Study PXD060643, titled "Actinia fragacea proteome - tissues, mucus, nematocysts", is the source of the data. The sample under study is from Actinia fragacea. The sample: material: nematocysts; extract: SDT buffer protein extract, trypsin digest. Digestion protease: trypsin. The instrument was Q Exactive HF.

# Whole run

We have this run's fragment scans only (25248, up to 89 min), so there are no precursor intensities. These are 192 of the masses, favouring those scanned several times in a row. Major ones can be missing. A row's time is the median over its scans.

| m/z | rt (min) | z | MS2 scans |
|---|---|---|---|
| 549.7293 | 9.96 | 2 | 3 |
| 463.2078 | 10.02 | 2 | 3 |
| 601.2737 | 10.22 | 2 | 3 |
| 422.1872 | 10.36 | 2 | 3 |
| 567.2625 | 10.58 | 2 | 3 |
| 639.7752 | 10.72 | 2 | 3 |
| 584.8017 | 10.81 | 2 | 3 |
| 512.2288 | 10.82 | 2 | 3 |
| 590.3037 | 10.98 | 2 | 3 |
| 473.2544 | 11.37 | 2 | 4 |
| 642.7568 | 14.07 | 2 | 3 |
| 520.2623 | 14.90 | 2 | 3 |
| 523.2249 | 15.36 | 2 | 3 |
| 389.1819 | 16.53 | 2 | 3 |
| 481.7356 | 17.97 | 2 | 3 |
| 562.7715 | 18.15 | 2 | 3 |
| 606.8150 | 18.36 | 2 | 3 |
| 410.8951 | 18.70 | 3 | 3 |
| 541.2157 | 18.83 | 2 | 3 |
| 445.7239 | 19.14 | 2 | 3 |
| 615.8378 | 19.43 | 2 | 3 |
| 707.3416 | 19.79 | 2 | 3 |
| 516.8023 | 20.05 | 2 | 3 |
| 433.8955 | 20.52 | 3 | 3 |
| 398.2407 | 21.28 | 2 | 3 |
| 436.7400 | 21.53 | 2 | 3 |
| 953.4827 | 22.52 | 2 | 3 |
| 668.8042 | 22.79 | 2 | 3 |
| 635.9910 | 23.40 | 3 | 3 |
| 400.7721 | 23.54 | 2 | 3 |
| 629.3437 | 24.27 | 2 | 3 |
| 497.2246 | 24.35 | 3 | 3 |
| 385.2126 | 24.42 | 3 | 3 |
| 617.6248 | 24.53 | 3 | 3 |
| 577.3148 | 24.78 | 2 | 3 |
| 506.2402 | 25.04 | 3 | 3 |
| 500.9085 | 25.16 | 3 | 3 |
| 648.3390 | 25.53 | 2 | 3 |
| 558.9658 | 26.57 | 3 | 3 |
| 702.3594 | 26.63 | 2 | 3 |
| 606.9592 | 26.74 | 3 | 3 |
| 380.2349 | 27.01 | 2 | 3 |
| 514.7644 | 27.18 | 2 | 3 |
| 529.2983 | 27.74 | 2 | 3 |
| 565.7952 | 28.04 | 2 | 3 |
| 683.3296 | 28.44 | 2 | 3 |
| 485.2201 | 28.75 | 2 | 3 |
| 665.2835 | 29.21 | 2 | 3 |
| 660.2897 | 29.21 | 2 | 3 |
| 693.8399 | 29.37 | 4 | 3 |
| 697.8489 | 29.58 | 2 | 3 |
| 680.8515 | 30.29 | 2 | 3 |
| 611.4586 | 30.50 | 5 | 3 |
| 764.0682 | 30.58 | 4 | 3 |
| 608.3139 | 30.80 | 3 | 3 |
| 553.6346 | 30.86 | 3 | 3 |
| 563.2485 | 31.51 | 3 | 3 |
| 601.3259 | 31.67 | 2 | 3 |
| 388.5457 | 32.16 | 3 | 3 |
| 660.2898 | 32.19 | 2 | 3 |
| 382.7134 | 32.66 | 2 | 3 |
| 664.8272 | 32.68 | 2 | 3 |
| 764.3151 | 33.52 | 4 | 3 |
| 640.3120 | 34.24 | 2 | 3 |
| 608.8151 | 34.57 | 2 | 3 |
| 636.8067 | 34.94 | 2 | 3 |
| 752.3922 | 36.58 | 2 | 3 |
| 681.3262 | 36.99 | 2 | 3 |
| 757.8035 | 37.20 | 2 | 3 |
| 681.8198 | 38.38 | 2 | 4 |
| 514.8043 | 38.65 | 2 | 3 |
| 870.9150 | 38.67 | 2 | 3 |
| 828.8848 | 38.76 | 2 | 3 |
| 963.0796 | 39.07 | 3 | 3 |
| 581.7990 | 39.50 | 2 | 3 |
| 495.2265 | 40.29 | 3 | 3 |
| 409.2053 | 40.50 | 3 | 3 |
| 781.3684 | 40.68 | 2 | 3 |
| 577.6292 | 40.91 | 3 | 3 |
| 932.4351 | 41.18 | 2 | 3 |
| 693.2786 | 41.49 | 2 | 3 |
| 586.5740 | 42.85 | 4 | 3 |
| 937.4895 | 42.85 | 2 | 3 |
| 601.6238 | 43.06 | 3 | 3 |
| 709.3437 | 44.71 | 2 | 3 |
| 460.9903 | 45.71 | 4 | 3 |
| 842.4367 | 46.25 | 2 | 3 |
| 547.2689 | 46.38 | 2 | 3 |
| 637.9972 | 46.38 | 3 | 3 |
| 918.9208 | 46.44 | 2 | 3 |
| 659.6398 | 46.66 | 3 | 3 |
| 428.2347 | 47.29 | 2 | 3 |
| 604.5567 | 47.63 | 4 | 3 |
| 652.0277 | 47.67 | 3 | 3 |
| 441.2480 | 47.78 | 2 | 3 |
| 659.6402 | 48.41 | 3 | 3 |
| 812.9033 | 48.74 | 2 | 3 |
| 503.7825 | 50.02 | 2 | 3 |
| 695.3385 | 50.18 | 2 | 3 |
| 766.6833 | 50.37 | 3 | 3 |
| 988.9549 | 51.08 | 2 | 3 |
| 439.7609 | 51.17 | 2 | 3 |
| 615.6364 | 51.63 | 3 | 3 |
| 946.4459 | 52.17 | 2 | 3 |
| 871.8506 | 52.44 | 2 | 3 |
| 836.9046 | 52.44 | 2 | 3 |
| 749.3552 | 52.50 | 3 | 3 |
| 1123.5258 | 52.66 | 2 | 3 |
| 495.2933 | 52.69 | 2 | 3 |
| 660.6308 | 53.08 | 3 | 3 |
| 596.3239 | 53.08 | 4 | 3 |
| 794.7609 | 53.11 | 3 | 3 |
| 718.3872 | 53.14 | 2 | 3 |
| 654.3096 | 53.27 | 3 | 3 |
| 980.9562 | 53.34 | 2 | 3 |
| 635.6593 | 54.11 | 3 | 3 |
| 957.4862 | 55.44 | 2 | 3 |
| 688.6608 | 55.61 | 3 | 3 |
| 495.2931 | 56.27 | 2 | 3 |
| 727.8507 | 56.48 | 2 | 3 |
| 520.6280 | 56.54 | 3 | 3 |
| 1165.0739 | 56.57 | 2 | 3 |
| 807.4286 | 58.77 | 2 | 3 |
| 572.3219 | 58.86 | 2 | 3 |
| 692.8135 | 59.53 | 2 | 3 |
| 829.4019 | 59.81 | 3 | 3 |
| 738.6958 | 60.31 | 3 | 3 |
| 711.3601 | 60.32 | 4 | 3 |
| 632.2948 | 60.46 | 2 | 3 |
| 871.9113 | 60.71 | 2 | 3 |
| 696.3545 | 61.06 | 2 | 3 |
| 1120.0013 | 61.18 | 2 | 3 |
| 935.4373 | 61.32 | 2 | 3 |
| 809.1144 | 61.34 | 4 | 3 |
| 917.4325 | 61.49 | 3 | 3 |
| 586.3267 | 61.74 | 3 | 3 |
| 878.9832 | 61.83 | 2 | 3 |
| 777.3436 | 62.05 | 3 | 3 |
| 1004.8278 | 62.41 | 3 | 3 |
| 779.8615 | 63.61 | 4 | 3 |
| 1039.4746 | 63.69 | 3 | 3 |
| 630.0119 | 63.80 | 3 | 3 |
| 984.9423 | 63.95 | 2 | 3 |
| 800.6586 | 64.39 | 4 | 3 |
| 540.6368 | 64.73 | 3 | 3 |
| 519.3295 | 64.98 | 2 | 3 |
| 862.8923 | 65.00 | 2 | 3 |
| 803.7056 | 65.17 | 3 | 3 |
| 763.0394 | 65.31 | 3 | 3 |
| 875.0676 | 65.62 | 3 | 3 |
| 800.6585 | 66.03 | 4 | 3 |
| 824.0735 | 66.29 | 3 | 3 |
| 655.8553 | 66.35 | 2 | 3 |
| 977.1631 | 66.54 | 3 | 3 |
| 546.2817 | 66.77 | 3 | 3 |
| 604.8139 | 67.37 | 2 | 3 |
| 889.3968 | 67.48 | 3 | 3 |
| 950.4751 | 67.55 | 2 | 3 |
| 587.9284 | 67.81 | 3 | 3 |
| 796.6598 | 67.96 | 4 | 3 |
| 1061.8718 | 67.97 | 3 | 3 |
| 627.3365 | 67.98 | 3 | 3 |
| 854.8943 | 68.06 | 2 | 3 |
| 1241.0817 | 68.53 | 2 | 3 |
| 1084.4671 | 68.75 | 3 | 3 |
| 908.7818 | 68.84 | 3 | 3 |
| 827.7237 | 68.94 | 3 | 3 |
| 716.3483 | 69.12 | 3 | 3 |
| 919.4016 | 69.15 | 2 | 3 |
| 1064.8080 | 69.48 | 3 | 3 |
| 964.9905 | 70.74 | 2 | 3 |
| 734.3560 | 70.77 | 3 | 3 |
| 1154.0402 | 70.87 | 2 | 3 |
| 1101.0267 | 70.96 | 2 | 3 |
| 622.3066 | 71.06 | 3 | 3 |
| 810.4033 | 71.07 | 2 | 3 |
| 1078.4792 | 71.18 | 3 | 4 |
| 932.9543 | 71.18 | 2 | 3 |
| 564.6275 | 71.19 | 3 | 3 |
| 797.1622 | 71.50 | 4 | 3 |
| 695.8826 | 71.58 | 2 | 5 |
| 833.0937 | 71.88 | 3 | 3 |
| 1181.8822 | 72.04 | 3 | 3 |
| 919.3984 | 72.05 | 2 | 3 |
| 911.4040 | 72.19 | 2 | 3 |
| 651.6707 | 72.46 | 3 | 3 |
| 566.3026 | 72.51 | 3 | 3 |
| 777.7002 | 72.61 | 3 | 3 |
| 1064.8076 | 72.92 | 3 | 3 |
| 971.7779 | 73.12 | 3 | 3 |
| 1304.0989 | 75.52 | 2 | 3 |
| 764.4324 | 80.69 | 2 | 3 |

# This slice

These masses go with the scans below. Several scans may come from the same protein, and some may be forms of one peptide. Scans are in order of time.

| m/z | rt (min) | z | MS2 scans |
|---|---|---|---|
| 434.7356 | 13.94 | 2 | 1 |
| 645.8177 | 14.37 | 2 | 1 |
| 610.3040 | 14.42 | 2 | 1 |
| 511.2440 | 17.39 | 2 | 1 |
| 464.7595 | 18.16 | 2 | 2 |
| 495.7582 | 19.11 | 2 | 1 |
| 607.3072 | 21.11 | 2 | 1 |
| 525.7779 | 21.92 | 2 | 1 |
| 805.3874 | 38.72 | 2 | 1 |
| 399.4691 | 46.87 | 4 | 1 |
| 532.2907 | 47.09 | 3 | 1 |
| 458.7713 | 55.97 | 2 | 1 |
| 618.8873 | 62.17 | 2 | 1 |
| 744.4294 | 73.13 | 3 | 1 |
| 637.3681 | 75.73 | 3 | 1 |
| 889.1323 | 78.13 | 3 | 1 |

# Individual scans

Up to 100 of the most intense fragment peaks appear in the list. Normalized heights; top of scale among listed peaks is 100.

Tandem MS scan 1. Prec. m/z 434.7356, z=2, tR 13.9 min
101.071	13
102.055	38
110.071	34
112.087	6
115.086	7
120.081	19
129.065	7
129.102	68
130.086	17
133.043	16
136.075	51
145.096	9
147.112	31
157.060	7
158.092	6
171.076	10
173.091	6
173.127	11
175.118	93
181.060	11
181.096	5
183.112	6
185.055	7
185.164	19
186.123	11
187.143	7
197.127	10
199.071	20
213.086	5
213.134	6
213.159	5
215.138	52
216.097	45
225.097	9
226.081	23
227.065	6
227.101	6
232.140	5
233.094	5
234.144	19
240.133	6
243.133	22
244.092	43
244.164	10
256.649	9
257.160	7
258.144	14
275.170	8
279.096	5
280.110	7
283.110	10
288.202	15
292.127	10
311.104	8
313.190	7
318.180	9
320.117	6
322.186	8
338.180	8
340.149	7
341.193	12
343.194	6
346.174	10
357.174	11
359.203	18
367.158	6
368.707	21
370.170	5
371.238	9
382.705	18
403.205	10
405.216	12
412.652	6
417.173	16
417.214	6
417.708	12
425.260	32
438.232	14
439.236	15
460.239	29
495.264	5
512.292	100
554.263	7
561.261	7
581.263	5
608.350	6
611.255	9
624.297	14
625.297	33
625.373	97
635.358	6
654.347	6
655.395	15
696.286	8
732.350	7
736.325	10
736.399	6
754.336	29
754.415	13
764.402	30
Labelled peaks:
ion	m/z
Imm-E	102.06
Imm-H	110.07
Imm-R-NH3	112.09
y1-NH3	158.09
y1	175.12
a2	216.10
b2-H2O	226.08
b2-NH3	227.07
b2	244.09
y4²⁺	256.65
y2	288.20
y5²⁺	313.19
int. LSH	338.18
b3-NH3	340.15
b3	357.17
y6-H2O²⁺	368.71
y3	425.26
y4-NH3	495.26
y4	512.29
b5	581.26
y5-NH3	608.35
y5	625.37
y6-H2O	736.40
y6	754.42
Potential peptides:
* NELSHLR [secure]
From: Large ribosomal subunit protein uL29 (LOC116294964, A0A6P8I0W4, Actinia tenebrosa)

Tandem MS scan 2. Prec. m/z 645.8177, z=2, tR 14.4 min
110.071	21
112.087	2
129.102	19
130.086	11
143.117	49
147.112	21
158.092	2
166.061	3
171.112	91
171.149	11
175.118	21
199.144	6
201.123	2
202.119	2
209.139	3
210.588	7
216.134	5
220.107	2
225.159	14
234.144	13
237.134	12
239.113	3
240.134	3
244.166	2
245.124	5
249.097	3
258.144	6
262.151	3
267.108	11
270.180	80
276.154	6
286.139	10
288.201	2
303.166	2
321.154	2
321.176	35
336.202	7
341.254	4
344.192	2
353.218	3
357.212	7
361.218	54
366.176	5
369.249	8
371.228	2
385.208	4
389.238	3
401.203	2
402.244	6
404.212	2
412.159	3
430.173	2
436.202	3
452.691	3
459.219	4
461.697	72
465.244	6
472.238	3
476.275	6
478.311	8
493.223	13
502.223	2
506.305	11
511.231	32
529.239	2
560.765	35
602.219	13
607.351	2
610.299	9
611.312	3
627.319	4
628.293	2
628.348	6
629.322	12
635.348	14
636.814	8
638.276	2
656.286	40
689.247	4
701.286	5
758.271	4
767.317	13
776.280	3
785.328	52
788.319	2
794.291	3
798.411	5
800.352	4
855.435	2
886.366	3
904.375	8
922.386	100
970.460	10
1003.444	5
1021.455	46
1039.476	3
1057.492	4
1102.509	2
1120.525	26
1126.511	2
Labelled peaks:
ion	m/z
Imm-H	110.07
y1-H2O	129.10
y1-NH3	130.09
a2	143.12
y1	147.11
b2	171.11
int. VV-CO	171.15
int. VV	199.14
int. VH-CO	209.14
y2-H2O	216.13
y2	234.14
int. VH	237.13
int. HE-CO	239.11
int. HE-H2O	249.10
int. HE	267.11
b3	270.18
y3-H2O	303.17
y3	321.18
int. VVH	336.20
a4	341.25
int. VHE	366.18
b4	369.25
int. HEY-H2O	412.16
int. HEY	430.17
y4	436.20
y8-H2O²⁺	452.69
y8²⁺	461.70
int. VVHE	465.24
a5	478.31
y5	493.22
y9-H2O²⁺	502.22
b5	506.31
y9²⁺	511.23
int. VHEY	529.24
y10²⁺	560.77
a6	607.35
y11²⁺	610.30
b6	635.35
precursor-H2O²⁺	636.81
y6-H2O	638.28
y6	656.29
y7-H2O	767.32
y7	785.33
b7	798.41
b8	855.44
y8-H2O	904.38
y8	922.39
b9	970.46
y9-H2O	1003.44
y9	1021.46
b10-H2O	1039.48
b10	1057.49
y10-H2O	1102.51
y10	1120.53
b11-H2O	1126.51
Potential peptides:
* AVVVHEYGDSSK [secure]
From: Uncharacterized protein LOC116307088 (LOC116307088, A0A6P8J0U0, Actinia tenebrosa)

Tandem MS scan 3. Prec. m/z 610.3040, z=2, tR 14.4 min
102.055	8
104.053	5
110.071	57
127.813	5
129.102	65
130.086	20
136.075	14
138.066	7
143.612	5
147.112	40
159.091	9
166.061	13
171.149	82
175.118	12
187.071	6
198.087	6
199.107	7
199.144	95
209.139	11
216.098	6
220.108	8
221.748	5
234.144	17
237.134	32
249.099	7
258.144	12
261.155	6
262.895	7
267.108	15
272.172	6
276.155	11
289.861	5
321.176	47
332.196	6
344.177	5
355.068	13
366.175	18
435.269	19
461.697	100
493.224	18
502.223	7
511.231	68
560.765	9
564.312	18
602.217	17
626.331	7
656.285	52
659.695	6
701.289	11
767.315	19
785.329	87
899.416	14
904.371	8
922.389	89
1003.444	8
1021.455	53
Relative to scan 2, this peptide measures about 71.03 Da lighter. Shared peaks include that scan's y5, y6, y7, y8, y8²⁺, y9, y9²⁺ and y10²⁺. Moved by the same mass: that scan's b5 to 435.27 (b4 here), b6 to 564.31 (b5 here), b9 to 899.42 (b8 here).
Labelled peaks:
ion	m/z
Imm-E	102.06
Imm-H	110.07
y1-H2O	129.10
y1-NH3	130.09
Imm-Y	136.08
y1	147.11
a2	171.15
b2	199.14
int. VH-CO	209.14
y2	234.14
int. VH	237.13
int. HE-H2O	249.10
int. HE	267.11
y3	321.18
int. VHE	366.18
b4	435.27
y8²⁺	461.70
y5	493.22
y9-H2O²⁺	502.22
y9²⁺	511.23
y10²⁺	560.77
b5	564.31
y6	656.29
y7-H2O	767.32
y7	785.33
b8	899.42
y8-H2O	904.37
y8	922.39
y9-H2O	1003.44
y9	1021.46
Potential peptides:
* VVVHEYGDSSK [secure]
From: Uncharacterized protein LOC116307088 (LOC116307088, A0A6P8J0U0, Actinia tenebrosa)

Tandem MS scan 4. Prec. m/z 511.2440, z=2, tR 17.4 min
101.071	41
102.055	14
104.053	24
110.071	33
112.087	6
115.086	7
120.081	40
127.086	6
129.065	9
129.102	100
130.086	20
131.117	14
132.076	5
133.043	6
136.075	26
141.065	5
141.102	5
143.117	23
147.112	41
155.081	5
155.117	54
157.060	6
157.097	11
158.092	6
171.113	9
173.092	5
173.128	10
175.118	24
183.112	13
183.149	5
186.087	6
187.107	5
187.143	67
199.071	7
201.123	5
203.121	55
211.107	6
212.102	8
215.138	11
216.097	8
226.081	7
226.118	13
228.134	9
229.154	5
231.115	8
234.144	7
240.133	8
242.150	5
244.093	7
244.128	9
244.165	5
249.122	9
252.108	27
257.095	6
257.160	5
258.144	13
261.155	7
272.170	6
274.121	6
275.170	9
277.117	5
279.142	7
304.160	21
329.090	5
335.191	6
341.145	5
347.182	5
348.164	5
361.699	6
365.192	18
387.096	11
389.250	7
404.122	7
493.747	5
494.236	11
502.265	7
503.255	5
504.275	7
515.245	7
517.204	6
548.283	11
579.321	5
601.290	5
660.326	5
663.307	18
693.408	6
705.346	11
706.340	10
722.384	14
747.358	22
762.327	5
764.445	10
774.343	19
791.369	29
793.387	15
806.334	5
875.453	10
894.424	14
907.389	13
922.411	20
Labelled peaks:
ion	m/z
Imm-Q	101.07
Imm-M	104.05
y1-H2O	129.10
y1-NH3	130.09
Imm-C(cam)	133.04
y1	147.11
a2	203.12
b2	231.12
y2-H2O	257.16
y2-NH3	258.14
y2	275.17
int. QDC(+57.02)	404.12
int. QDC(+57.02)L	517.20
y4	548.28
y5	663.31
y6-NH3	774.34
y6	791.37
y7	922.41
Potential peptides:
* VMQDC(+57.02)LQK [secure]
From: COX assembly mitochondrial protein (LOC116295111, A0A6P8I1D8, Actinia tenebrosa)

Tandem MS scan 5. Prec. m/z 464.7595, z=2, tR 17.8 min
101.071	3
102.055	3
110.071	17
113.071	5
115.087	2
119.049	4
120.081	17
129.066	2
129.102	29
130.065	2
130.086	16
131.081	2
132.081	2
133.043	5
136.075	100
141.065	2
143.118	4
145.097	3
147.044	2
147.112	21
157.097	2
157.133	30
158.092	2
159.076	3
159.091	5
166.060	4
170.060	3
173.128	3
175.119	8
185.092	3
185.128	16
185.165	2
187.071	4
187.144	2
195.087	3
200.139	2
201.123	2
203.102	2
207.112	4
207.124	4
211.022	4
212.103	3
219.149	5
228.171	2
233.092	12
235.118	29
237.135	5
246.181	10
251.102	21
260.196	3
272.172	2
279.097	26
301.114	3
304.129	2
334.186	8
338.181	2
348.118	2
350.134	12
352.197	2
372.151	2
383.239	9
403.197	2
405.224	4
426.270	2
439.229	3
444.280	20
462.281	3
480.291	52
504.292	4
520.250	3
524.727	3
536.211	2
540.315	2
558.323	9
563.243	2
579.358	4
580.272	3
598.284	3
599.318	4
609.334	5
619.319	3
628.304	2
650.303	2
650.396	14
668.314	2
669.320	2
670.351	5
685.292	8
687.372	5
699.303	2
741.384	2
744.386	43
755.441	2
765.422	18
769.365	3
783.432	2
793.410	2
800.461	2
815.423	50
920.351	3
Labelled peaks:
ion	m/z
Imm-E	102.06
y1-H2O	129.10
y1-NH3	130.09
y1	147.11
a2	157.13
b2	185.13
y2	260.20
int. GEN	301.11
int. AGEN	372.15
y4-H2O	426.27
y4	444.28
y5-H2O	540.32
y5	558.32
b7	669.32
y6	687.37
y7	744.39
y8	815.42
Potential peptides:
* IAGENPSLK [secure]
From: Carbonic anhydrase (LOC116299355, A0A6P8I9F7, Actinia tenebrosa)
Another precursor seems to contribute: YDAVPHVK, charge 2, m/z 464.75; its peaks: y2 246.18, b2 279.10, b3 350.13, y3 383.24, y4 480.29, y5 579.36, y6 650.40, y7 765.42

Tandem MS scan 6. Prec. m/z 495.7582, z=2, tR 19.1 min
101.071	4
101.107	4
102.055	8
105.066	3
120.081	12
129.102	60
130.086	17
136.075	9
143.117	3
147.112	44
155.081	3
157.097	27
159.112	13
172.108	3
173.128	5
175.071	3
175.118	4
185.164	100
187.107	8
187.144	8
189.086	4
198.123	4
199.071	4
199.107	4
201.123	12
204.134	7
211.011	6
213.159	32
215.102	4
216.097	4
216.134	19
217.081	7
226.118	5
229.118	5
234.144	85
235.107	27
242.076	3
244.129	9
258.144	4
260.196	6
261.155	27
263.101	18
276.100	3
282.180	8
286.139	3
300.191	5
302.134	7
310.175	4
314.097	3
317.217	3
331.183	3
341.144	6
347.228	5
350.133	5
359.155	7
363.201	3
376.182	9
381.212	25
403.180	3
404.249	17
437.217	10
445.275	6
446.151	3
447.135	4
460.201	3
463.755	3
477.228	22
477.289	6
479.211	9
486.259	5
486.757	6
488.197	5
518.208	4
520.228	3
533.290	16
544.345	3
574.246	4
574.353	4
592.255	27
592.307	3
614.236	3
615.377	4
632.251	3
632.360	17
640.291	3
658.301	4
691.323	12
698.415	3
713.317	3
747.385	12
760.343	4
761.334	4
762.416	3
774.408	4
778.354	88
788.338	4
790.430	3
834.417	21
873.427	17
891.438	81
Labelled peaks:
ion	m/z
Imm-K	101.11
Imm-E	102.06
a2	129.10
y1-NH3	130.09
y1	147.11
b2	157.10
int. IS-CO	173.13
int. DV-CO	187.11
int. IS	201.12
int. DV	215.10
a3	216.13
b3-H2O	226.12
int. VE	229.12
y2	234.14
b3	244.13
y5-H2O²⁺	258.14
int. VEG	286.14
int. SDV	302.13
b4-H2O	341.14
y3	347.23
b4	359.16
y4	404.25
y9-H2O²⁺	437.22
precursor-H2O²⁺	486.76
y5	533.29
y6	632.36
y7	747.39
y8	834.42
y9-H2O	873.43
y9	891.44
Potential peptides:
* VGSDVEGISK [secure]
From: Uncharacterized protein LOC116307088 (LOC116307088, A0A6P8J0U0, Actinia tenebrosa)
Another precursor seems to contribute: VLSVDTDNK, charge 2, m/z 495.76; its peaks: b2 213.16, y2 261.16, b3 300.19, y3 376.18, y4 477.23, y5 592.26, y6 691.32, y7 778.35

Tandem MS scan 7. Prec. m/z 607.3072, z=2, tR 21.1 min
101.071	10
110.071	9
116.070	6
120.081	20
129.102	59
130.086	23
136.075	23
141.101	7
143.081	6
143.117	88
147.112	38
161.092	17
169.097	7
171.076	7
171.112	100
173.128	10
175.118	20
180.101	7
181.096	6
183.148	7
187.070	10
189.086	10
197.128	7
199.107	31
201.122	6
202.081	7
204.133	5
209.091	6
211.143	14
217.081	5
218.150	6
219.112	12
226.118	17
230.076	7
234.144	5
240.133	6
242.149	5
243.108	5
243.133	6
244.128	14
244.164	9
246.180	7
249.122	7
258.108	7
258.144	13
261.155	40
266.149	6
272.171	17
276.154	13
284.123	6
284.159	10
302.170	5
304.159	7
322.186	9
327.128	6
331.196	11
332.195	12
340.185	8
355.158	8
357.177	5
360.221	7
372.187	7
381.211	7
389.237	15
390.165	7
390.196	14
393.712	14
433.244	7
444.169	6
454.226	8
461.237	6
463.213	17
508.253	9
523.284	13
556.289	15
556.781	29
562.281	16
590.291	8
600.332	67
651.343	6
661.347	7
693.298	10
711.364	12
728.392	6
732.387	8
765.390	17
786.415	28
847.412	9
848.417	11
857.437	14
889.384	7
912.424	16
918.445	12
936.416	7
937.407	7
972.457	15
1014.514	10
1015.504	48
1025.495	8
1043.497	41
Labelled peaks:
ion	m/z
Imm-Q	101.07
y1-H2O	129.10
y1-NH3	130.09
a2	143.12
y1	147.11
b2	171.11
y2	204.13
b3	242.15
y3-NH3	244.13
y3	261.16
int. PLE	340.19
int. EQP	355.16
b4	357.18
y4-H2O	372.19
y4	390.20
int. ADEQ	444.17
int. PLEGG	454.23
y6	600.33
y7-NH3	711.36
y7	728.39
y8	857.44
y9	972.46
y10-H2O	1025.50
y10	1043.50
Potential peptides:
* AVADEQPLEGGK [secure]
From: Beta,beta-carotene 9',10'-oxygenase-like (LOC116295436, A0A6P8HRU3, Actinia tenebrosa)

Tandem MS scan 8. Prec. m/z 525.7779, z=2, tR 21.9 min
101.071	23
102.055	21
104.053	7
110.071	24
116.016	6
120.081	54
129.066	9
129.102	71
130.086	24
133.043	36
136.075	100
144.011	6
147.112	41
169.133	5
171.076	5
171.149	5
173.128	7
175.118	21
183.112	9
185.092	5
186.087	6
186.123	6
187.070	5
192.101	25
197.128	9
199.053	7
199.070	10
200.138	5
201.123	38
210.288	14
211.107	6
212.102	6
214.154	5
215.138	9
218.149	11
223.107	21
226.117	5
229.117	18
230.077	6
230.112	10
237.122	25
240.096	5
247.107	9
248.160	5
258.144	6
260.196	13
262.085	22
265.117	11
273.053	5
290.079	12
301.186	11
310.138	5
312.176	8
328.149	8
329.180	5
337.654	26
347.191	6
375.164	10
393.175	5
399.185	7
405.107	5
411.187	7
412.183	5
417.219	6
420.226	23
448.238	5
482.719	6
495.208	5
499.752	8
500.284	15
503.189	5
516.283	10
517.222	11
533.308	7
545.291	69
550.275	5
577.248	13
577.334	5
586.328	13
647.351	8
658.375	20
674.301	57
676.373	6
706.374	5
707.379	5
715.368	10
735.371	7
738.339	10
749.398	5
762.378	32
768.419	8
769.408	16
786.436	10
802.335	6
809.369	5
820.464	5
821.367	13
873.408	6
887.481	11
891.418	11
Labelled peaks:
ion	m/z
Imm-Q	101.07
Imm-E	102.06
y1-H2O	129.10
y1-NH3	130.09
Imm-Y	136.08
y1	147.11
y2-H2O	200.14
y2-NH3	201.12
y2	218.15
a2	237.12
b2-H2O	247.11
b2	265.12
int. PTE-H2O	310.14
int. PTE	328.15
y3-H2O	329.18
y3	347.19
b3-H2O	375.16
b3	393.18
int. PTEA	399.19
y4	448.24
y5	545.29
y6	658.38
y7-H2O	768.42
y7-NH3	769.41
y7	786.44
y8	887.48
Potential peptides:
* YTQLPTEAK [secure]
From: Zinc finger ZZ-type and EF-hand domain-containing protein 1-like (LOC116302687, A0A6P8IM40, Actinia tenebrosa)
Another precursor seems to contribute: C(+57.02)EDNIC(+57.02)IK, charge 2, m/z 526.23; its peaks: y2 260.20, b2 290.08, b3 405.11, y3 420.23, y4 533.31, y5 647.35, y6 762.38, y7 891.42

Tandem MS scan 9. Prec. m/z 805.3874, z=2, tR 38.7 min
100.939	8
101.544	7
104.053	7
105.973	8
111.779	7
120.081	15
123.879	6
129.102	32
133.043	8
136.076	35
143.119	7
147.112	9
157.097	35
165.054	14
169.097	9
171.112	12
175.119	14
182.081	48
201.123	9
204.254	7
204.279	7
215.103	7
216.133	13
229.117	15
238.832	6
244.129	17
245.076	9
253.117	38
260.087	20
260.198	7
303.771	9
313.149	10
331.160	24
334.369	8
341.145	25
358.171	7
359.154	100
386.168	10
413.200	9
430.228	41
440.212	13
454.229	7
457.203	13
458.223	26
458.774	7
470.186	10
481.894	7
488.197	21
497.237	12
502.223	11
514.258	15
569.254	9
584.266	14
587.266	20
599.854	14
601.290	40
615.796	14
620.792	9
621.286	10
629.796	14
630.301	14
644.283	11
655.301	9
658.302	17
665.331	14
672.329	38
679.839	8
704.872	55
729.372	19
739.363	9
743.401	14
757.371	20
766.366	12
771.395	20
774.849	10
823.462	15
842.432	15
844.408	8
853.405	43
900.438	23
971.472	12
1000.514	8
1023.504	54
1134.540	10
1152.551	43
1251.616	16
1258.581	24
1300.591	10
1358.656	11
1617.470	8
Relative to scan 6, the neutral mass is about 619.26 Da heavier. Shared peaks include scan 6's b2, b3 and b4. Shifted by that mass: scan 6's y1 to 766.37 (y7 here), y2 to 853.41 (y8 here), y4 to 1023.50 (y10 here), y5 to 1152.55 (y11 here), y6 to 1251.62 (y12 here).
Labelled peaks:
ion	m/z
a2	129.10
Imm-Y	136.08
int. GI-CO	143.12
b2	157.10
int. GI	171.11
y1	182.08
int. IS	201.12
int. DV	215.10
a3	216.13
int. VE	229.12
b3	244.13
y2	253.12
int. GSD	260.09
a4	331.16
b4-H2O	341.15
b4	359.15
int. GDNV	386.17
a5	430.23
b5-H2O	440.21
b5	458.22
b6-H2O	569.25
b6	587.27
b13-H2O²⁺	620.79
b13-NH3²⁺	621.29
b13²⁺	629.80
b13²⁺ iso1	630.30
b7	644.28
a8	729.37
b8-H2O	739.36
b8	757.37
y7	766.37
b9	844.41
y8	853.41
y10	1023.50
y11-H2O	1134.54
y11	1152.55
y12	1251.62
b13	1258.58
Potential peptides:
* VGSDVEGISKGDNVAY [secure]
From: Uncharacterized protein LOC116307088 (LOC116307088, A0A6P8J0U0, Actinia tenebrosa)

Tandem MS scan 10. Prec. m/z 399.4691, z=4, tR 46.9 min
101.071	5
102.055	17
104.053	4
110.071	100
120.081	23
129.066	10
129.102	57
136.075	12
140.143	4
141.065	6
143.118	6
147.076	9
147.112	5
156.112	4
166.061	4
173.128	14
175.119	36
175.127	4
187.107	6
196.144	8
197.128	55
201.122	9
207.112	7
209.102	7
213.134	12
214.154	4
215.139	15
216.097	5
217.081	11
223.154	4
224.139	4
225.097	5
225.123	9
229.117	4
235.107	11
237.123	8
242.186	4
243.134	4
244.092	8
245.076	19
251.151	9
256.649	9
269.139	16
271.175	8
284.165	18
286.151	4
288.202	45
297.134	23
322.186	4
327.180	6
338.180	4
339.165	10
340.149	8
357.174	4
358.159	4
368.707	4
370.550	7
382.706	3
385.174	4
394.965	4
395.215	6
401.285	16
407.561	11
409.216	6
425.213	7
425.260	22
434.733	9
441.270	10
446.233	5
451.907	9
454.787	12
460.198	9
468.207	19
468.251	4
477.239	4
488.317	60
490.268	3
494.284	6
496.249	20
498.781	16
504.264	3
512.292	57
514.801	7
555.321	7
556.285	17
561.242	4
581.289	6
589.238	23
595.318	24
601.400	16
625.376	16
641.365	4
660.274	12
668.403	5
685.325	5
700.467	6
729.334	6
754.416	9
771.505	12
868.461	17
Compared with scan 1, this peptide measures about 726.39 Da heavier. Recurring here: scan 1's y1, y2, y3, y4, y4²⁺, y5 and y6.
Labelled peaks:
ion	m/z
a1	101.07
Imm-E	102.06
Imm-H	110.07
y1	175.12
y3²⁺	213.13
a2	214.15
b2-H2O	224.14
b2-NH3	225.12
y4²⁺	256.65
y2-NH3	271.18
y2	288.20
int. LSH	338.18
b3-H2O	339.17
b3-NH3	340.15
b3	357.17
int. LDE	358.16
y6-H2O²⁺	368.71
y9³⁺	370.55
precursor-H2O⁴⁺	394.97
precursor-NH3⁴⁺	395.22
y3	425.26
y7²⁺	434.73
y11³⁺	451.91
b4-H2O	468.21
y8-NH3²⁺	490.27
y4-H2O	494.28
y8²⁺	498.78
y4	512.29
y9²⁺	555.32
b5-H2O	581.29
y5	625.38
y6	754.42
y7	868.46
Potential peptides:
* QLDELKNELSHLR [secure]
From: Large ribosomal subunit protein uL29 (LOC116294964, A0A6P8I0W4, Actinia tenebrosa)

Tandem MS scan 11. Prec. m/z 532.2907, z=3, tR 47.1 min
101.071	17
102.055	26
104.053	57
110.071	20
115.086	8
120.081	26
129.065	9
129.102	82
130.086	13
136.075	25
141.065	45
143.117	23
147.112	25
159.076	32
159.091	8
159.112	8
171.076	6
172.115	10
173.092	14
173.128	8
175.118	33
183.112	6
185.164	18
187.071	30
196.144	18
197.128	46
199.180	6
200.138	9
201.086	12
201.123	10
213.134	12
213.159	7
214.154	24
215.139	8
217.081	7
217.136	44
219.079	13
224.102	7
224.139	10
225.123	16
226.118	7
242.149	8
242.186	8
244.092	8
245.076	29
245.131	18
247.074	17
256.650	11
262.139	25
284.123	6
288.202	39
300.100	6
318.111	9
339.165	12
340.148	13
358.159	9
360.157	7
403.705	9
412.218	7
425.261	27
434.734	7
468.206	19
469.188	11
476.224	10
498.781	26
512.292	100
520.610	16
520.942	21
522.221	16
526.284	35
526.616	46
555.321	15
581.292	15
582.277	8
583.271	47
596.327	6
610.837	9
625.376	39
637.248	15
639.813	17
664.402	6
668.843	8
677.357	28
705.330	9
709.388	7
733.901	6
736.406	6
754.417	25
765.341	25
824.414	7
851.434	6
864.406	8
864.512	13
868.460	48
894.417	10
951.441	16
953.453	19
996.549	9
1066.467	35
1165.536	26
Same neutral mass as scan 10, at another charge and at about the same time. Recurring here: scan 10's y4, y4²⁺, y5, y6, y7, y7²⁺, y8²⁺ and y9²⁺.
Labelled peaks:
ion	m/z
a1	101.07
Imm-E	102.06
Imm-H	110.07
int. LS-CO	173.13
y1	175.12
int. LS-H2O	183.11
int. LS	201.12
y3²⁺	213.13
a2	214.15
int. DE-CO	217.08
b2-H2O	224.14
b2-NH3	225.12
b2	242.15
int. LK	242.19
int. NE	244.09
int. DE	245.08
y4²⁺	256.65
y2	288.20
b3-H2O	339.17
b3-NH3	340.15
int. LDE	358.16
b7-H2O²⁺	412.22
y3	425.26
y7²⁺	434.73
b4-H2O	468.21
b4-NH3	469.19
y8²⁺	498.78
y4	512.29
precursor-H2O³⁺	526.28
precursor-NH3³⁺	526.62
y9²⁺	555.32
b5-H2O	581.29
b5-NH3	582.28
y10-H2O²⁺	610.84
y5	625.38
y11-NH3²⁺	668.84
y11²⁺	677.36
b6-H2O	709.39
y12²⁺	733.90
y6-H2O	736.41
y6	754.42
b7-NH3	824.41
y7-NH3	851.43
y7	868.46
b8-NH3	953.45
y8	996.55
Potential peptides:
* QLDELKNELSHLR [secure]
From: Large ribosomal subunit protein uL29 (LOC116294964, A0A6P8I0W4, Actinia tenebrosa)
Another precursor seems to contribute: ADMIVDSVKDMEDK, charge 3, m/z 532.58; its peaks: y1 147.11, b2 187.07, y2 262.14, b3 318.11, y4 522.22, y5 637.25, y6 765.34, y7 864.41, y8 951.44, y9 1066.47, y10 1165.54

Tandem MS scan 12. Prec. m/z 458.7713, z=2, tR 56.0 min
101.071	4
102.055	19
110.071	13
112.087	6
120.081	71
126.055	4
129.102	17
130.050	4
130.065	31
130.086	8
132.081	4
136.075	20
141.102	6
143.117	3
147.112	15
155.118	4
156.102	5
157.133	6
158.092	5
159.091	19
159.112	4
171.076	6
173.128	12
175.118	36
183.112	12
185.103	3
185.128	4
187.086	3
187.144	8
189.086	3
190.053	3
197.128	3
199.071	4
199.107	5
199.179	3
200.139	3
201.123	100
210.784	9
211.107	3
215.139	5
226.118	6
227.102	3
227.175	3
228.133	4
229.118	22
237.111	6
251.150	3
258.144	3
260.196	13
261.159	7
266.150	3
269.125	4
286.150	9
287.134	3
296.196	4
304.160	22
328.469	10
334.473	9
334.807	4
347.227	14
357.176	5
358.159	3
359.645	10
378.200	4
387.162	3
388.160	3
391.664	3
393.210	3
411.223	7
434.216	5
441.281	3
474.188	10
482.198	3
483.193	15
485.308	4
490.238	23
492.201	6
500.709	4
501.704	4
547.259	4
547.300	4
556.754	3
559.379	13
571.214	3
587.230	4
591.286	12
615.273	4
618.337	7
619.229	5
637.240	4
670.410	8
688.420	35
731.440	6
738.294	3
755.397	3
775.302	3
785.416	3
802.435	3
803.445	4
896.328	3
Labelled peaks:
ion	m/z
Imm-E	102.06
y1-H2O	129.10
y1-NH3	130.09
y1	147.11
a2	201.12
b2-H2O	211.11
b2	229.12
y2	260.20
y3	347.23
b3	358.16
y5	559.38
y6-H2O	670.41
y6	688.42
Potential peptides:
* DLEVLSLK [uncertain]
From: Zinc finger ZZ-type and EF-hand domain-containing protein 1-like (LOC116302687, A0A6P8IM40, Actinia tenebrosa), if the peptide is right

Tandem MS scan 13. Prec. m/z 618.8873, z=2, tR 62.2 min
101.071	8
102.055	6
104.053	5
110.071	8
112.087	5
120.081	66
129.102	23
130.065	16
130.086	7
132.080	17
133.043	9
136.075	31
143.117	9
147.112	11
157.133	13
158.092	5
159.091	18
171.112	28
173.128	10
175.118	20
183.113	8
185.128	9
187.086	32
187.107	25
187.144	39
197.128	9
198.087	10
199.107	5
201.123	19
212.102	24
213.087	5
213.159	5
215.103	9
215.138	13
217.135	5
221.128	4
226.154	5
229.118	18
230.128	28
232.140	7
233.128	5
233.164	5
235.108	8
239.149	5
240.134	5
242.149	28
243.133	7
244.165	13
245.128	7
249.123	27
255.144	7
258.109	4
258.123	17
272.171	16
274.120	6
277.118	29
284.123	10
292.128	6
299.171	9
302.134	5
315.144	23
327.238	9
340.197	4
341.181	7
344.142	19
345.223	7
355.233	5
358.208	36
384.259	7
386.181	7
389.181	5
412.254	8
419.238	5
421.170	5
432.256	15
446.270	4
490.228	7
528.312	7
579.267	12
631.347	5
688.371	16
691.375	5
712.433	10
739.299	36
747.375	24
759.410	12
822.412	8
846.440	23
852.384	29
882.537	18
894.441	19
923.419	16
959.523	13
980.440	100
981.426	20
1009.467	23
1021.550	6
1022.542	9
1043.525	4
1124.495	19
Labelled peaks:
ion	m/z
y1-H2O	129.10
y1-NH3	130.09
a2	143.12
y1	147.11
b2	171.11
b3	242.15
a4	327.24
y3-H2O	340.20
y3-NH3	341.18
b4	355.23
y3	358.21
a5	384.26
b5	412.25
y5	528.31
y7	712.43
y9	882.54
Potential peptides:
* IGAIGIAIGLPNK [probable]
From: Zinc finger ZZ-type and EF-hand domain-containing protein 1-like (LOC116302687, A0A6P8IM40, Actinia tenebrosa)

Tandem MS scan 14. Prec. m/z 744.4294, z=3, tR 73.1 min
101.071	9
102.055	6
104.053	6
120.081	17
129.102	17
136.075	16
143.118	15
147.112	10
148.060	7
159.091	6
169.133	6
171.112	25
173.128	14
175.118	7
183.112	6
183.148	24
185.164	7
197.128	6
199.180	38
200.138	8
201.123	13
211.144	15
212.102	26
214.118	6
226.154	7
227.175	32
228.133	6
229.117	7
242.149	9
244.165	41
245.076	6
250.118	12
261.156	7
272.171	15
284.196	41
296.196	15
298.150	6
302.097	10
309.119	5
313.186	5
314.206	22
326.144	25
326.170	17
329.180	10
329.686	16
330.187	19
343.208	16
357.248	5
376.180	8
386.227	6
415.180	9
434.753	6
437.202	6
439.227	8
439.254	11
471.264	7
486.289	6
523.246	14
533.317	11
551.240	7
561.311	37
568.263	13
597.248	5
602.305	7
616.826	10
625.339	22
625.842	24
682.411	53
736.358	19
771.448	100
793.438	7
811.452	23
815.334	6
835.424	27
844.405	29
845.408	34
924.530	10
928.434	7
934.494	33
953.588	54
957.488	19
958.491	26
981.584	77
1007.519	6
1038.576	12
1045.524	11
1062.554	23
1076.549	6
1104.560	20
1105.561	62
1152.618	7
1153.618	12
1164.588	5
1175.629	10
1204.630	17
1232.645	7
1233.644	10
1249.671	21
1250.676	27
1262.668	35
Labelled peaks:
ion	m/z
Imm-Q	101.07
Imm-E	102.06
y1-H2O	129.10
Imm-Y	136.08
y1	147.11
y2-H2O	226.15
y2	244.17
int. PNN	326.14
int. EPV	326.17
b5²⁺	329.69
b5²⁺ iso1	330.19
y3	357.25
b6²⁺	386.23
b7²⁺	434.75
int. LPNN	439.23
int. LEPV	439.25
y4	486.29
a4	533.32
b4	561.31
y11-NH3²⁺	616.83
y11²⁺	625.34
y11²⁺ iso1	625.84
y6	682.41
b6	771.45
y7-H2O	793.44
y7	811.45
y8	924.53
a8	953.59
b8	981.58
y9	1038.58
y10	1152.62
y10 iso1	1153.62
y11-NH3	1232.65
y11-NH3 iso1	1233.64
y11	1249.67
y11 iso1	1250.68
Potential peptides:
* RYQIPLPLPNNLEPVQ(+0.98)LPK at M+1 [probable]
From: Beta,beta-carotene 9',10'-oxygenase-like (LOC116295436, A0A6P8HRU3, Actinia tenebrosa)

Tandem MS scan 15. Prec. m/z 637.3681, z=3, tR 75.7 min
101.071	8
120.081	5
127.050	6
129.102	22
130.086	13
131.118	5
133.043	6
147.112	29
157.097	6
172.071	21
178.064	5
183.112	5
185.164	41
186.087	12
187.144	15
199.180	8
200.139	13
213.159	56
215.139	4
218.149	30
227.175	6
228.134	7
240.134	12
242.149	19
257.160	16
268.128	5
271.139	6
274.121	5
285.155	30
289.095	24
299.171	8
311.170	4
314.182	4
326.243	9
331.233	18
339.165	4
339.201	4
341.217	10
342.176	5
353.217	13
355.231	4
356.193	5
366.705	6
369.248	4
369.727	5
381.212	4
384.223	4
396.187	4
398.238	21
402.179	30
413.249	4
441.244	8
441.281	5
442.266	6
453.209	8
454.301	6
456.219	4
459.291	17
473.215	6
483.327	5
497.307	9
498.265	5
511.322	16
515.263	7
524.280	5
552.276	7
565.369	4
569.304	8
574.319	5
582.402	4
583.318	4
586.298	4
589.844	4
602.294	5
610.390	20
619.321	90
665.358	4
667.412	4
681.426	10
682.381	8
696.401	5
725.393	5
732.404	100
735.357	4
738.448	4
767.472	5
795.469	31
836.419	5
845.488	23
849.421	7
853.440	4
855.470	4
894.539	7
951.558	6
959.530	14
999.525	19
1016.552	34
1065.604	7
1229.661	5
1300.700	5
Labelled peaks:
ion	m/z
Imm-Q	101.07
y1-H2O	129.10
y1-NH3	130.09
Imm-C(cam)	133.04
y1	147.11
int. GV	157.10
int. GN	172.07
a2	185.16
int. QG	186.09
int. LI-CO	199.18
y2-H2O	200.14
b2	213.16
y2	218.15
int. LI	227.18
int. NL	228.13
int. IQ	242.15
int. VGN	271.14
int. LC(+57.02)	274.12
int. QGV	285.16
int. C(+57.02)Q	289.10
int. IQG	299.17
b3	326.24
y3	331.23
int. NLL	341.22
int. LIQ	355.23
int. QGVA	356.19
y6²⁺	366.71
int. VGNL	384.22
int. IQGV	398.24
int. LC(+57.02)Q	402.18
y4-H2O	441.28
y4-NH3	442.27
b4	454.30
y4	459.29
int. C(+57.02)QLA	473.22
a5	483.33
b5	511.32
int. LLC(+57.02)Q	515.26
y5-NH3	602.29
b6	610.39
y5	619.32
b7	681.43
y6	732.40
b8	738.45
a9	767.47
b9	795.47
y7	845.49
b10	894.54
b11	951.56
y8	959.53
y9-NH3	999.53
y9	1016.55
b12	1065.60
y12	1229.66
y13	1300.70
Potential peptides:
* VLIQGVAGGVGNLLC(+57.02)QLAK [secure]
From: Uncharacterized protein LOC116307088 (LOC116307088, A0A6P8J0U0, Actinia tenebrosa)

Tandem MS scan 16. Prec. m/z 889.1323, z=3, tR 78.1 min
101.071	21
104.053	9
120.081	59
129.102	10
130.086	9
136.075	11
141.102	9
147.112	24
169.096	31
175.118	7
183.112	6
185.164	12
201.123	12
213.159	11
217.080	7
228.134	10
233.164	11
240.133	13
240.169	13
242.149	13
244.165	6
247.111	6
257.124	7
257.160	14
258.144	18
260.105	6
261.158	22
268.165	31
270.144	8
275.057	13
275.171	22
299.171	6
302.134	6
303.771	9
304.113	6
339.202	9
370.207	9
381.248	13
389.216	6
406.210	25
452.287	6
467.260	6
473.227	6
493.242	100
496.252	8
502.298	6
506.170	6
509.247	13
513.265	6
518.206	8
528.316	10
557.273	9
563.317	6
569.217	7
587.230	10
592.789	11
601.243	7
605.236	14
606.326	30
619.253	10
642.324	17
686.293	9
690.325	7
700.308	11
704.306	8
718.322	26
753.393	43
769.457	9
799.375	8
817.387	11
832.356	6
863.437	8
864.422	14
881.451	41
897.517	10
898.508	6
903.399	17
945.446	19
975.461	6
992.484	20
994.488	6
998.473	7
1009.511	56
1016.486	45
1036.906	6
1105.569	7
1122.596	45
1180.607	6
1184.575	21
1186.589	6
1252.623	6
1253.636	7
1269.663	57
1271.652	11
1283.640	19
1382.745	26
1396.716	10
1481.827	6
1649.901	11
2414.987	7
Labelled peaks:
ion	m/z
Imm-Q	101.07
Imm-M	104.05
Imm-F	120.08
y1-H2O	129.10
y1-NH3	130.09
int. AP-CO	141.10
y1	147.11
int. AP	169.10
b2-H2O	183.11
int. VL-CO	185.16
b2	201.12
int. VL	213.16
int. SE	217.08
int. VQ	228.13
int. LF-CO	233.16
int. APA	240.13
int. LQ	242.15
int. QQ	257.12
y2-H2O	257.16
y2-NH3	258.14
int. MQ	260.11
int. LF	261.16
int. PAV	268.17
b3-H2O	270.14
y2	275.17
int. VQA	299.17
int. SDV	302.13
int. SSE	304.11
int. APAV	339.20
int. LQQ	370.21
int. PAVL	381.25
int. FLQ	389.22
y3	406.21
y4	493.24
y8-H2O²⁺	496.25
int. LFLQ	502.30
int. PAVLF	528.32
b6-H2O	601.24
y5	606.33
b6	619.25
a7	690.33
b7-H2O	700.31
b7	718.32
y6	753.39
b8-H2O	799.38
b8	817.39
y7-H2O	863.44
y7-NH3	864.42
y7	881.45
b9	945.45
y8-NH3	992.48
b10-H2O	998.47
y8	1009.51
b10	1016.49
y9-NH3	1105.57
y9	1122.60
y21-H2O²⁺	1180.61
b12	1184.58
y10	1269.66
b13	1283.64
y11	1382.75
b14	1396.72
y14	1649.90
Potential peptides:
* ISSESDVVQAPAVLFLQQFLSMQK [secure]
From: Zinc finger ZZ-type and EF-hand domain-containing protein 1-like (LOC116302687, A0A6P8IM40, Actinia tenebrosa)

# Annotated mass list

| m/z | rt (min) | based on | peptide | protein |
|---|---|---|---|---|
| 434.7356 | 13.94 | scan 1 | NELSHLR | Large ribosomal subunit protein uL29 (A0A6P8I0W4) |
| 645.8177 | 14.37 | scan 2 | AVVVHEYGDSSK | Uncharacterized protein LOC116307088 (A0A6P8J0U0) |
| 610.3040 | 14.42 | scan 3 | VVVHEYGDSSK | Uncharacterized protein LOC116307088 (A0A6P8J0U0) |
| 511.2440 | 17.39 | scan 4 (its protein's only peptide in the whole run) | VMQDC(+57.02)LQK | COX assembly mitochondrial protein (A0A6P8I1D8) (rests on one peptide) |
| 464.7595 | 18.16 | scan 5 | IAGENPSLK | Carbonic anhydrase (A0A6P8I9F7) |
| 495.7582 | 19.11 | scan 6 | VGSDVEGISK | Uncharacterized protein LOC116307088 (A0A6P8J0U0) |
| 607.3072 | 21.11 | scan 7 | AVADEQPLEGGK | Beta,beta-carotene 9',10'-oxygenase-like (A0A6P8HRU3) |
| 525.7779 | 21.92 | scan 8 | YTQLPTEAK | Zinc finger ZZ-type and EF-hand domain-containing protein 1-like (A0A6P8IM40) |
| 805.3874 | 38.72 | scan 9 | VGSDVEGISKGDNVAY | Uncharacterized protein LOC116307088 (A0A6P8J0U0) |
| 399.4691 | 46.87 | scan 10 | QLDELKNELSHLR | Large ribosomal subunit protein uL29 (A0A6P8I0W4) |
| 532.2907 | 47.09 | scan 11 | QLDELKNELSHLR | Large ribosomal subunit protein uL29 (A0A6P8I0W4) |
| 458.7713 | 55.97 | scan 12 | DLEVLSLK (uncertain) | Zinc finger ZZ-type and EF-hand domain-containing protein 1-like (A0A6P8IM40), if the peptide is right |
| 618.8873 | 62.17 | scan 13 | IGAIGIAIGLPNK | Zinc finger ZZ-type and EF-hand domain-containing protein 1-like (A0A6P8IM40) |
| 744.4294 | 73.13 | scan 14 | RYQIPLPLPNNLEPVQ(+0.98)LPK at M+1 | Beta,beta-carotene 9',10'-oxygenase-like (A0A6P8HRU3) |
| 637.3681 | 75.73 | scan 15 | VLIQGVAGGVGNLLC(+57.02)QLAK | Uncharacterized protein LOC116307088 (A0A6P8J0U0) |
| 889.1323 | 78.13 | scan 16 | ISSESDVVQAPAVLFLQQFLSMQK | Zinc finger ZZ-type and EF-hand domain-containing protein 1-like (A0A6P8IM40) |

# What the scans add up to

- Scans 1, 10 and 11: 2 peptides of Large ribosomal subunit protein uL29 (LOC116294964, A0A6P8I0W4, Actinia tenebrosa). These scans cover residues 20-32 of its 123 residues.
- Scans 2, 3, 6, 9 and 15: 5 peptides of Uncharacterized protein LOC116307088 (LOC116307088, A0A6P8J0U0, Actinia tenebrosa). These scans cover residues 33-44, 102-117 and 174-192 of its 354 residues.
- Scans 7 and 14: 2 peptides of Beta,beta-carotene 9',10'-oxygenase-like (LOC116295436, A0A6P8HRU3, Actinia tenebrosa). These scans cover residues 214-225 and 360-378 of its 513 residues.
- Scans 8, 13 and 16: 3 peptides of Zinc finger ZZ-type and EF-hand domain-containing protein 1-like (LOC116302687, A0A6P8IM40, Actinia tenebrosa). These scans cover residues 1519-1542, 1874-1882 and 2972-2984 of its 3049 residues. Scan 12 may belong here too.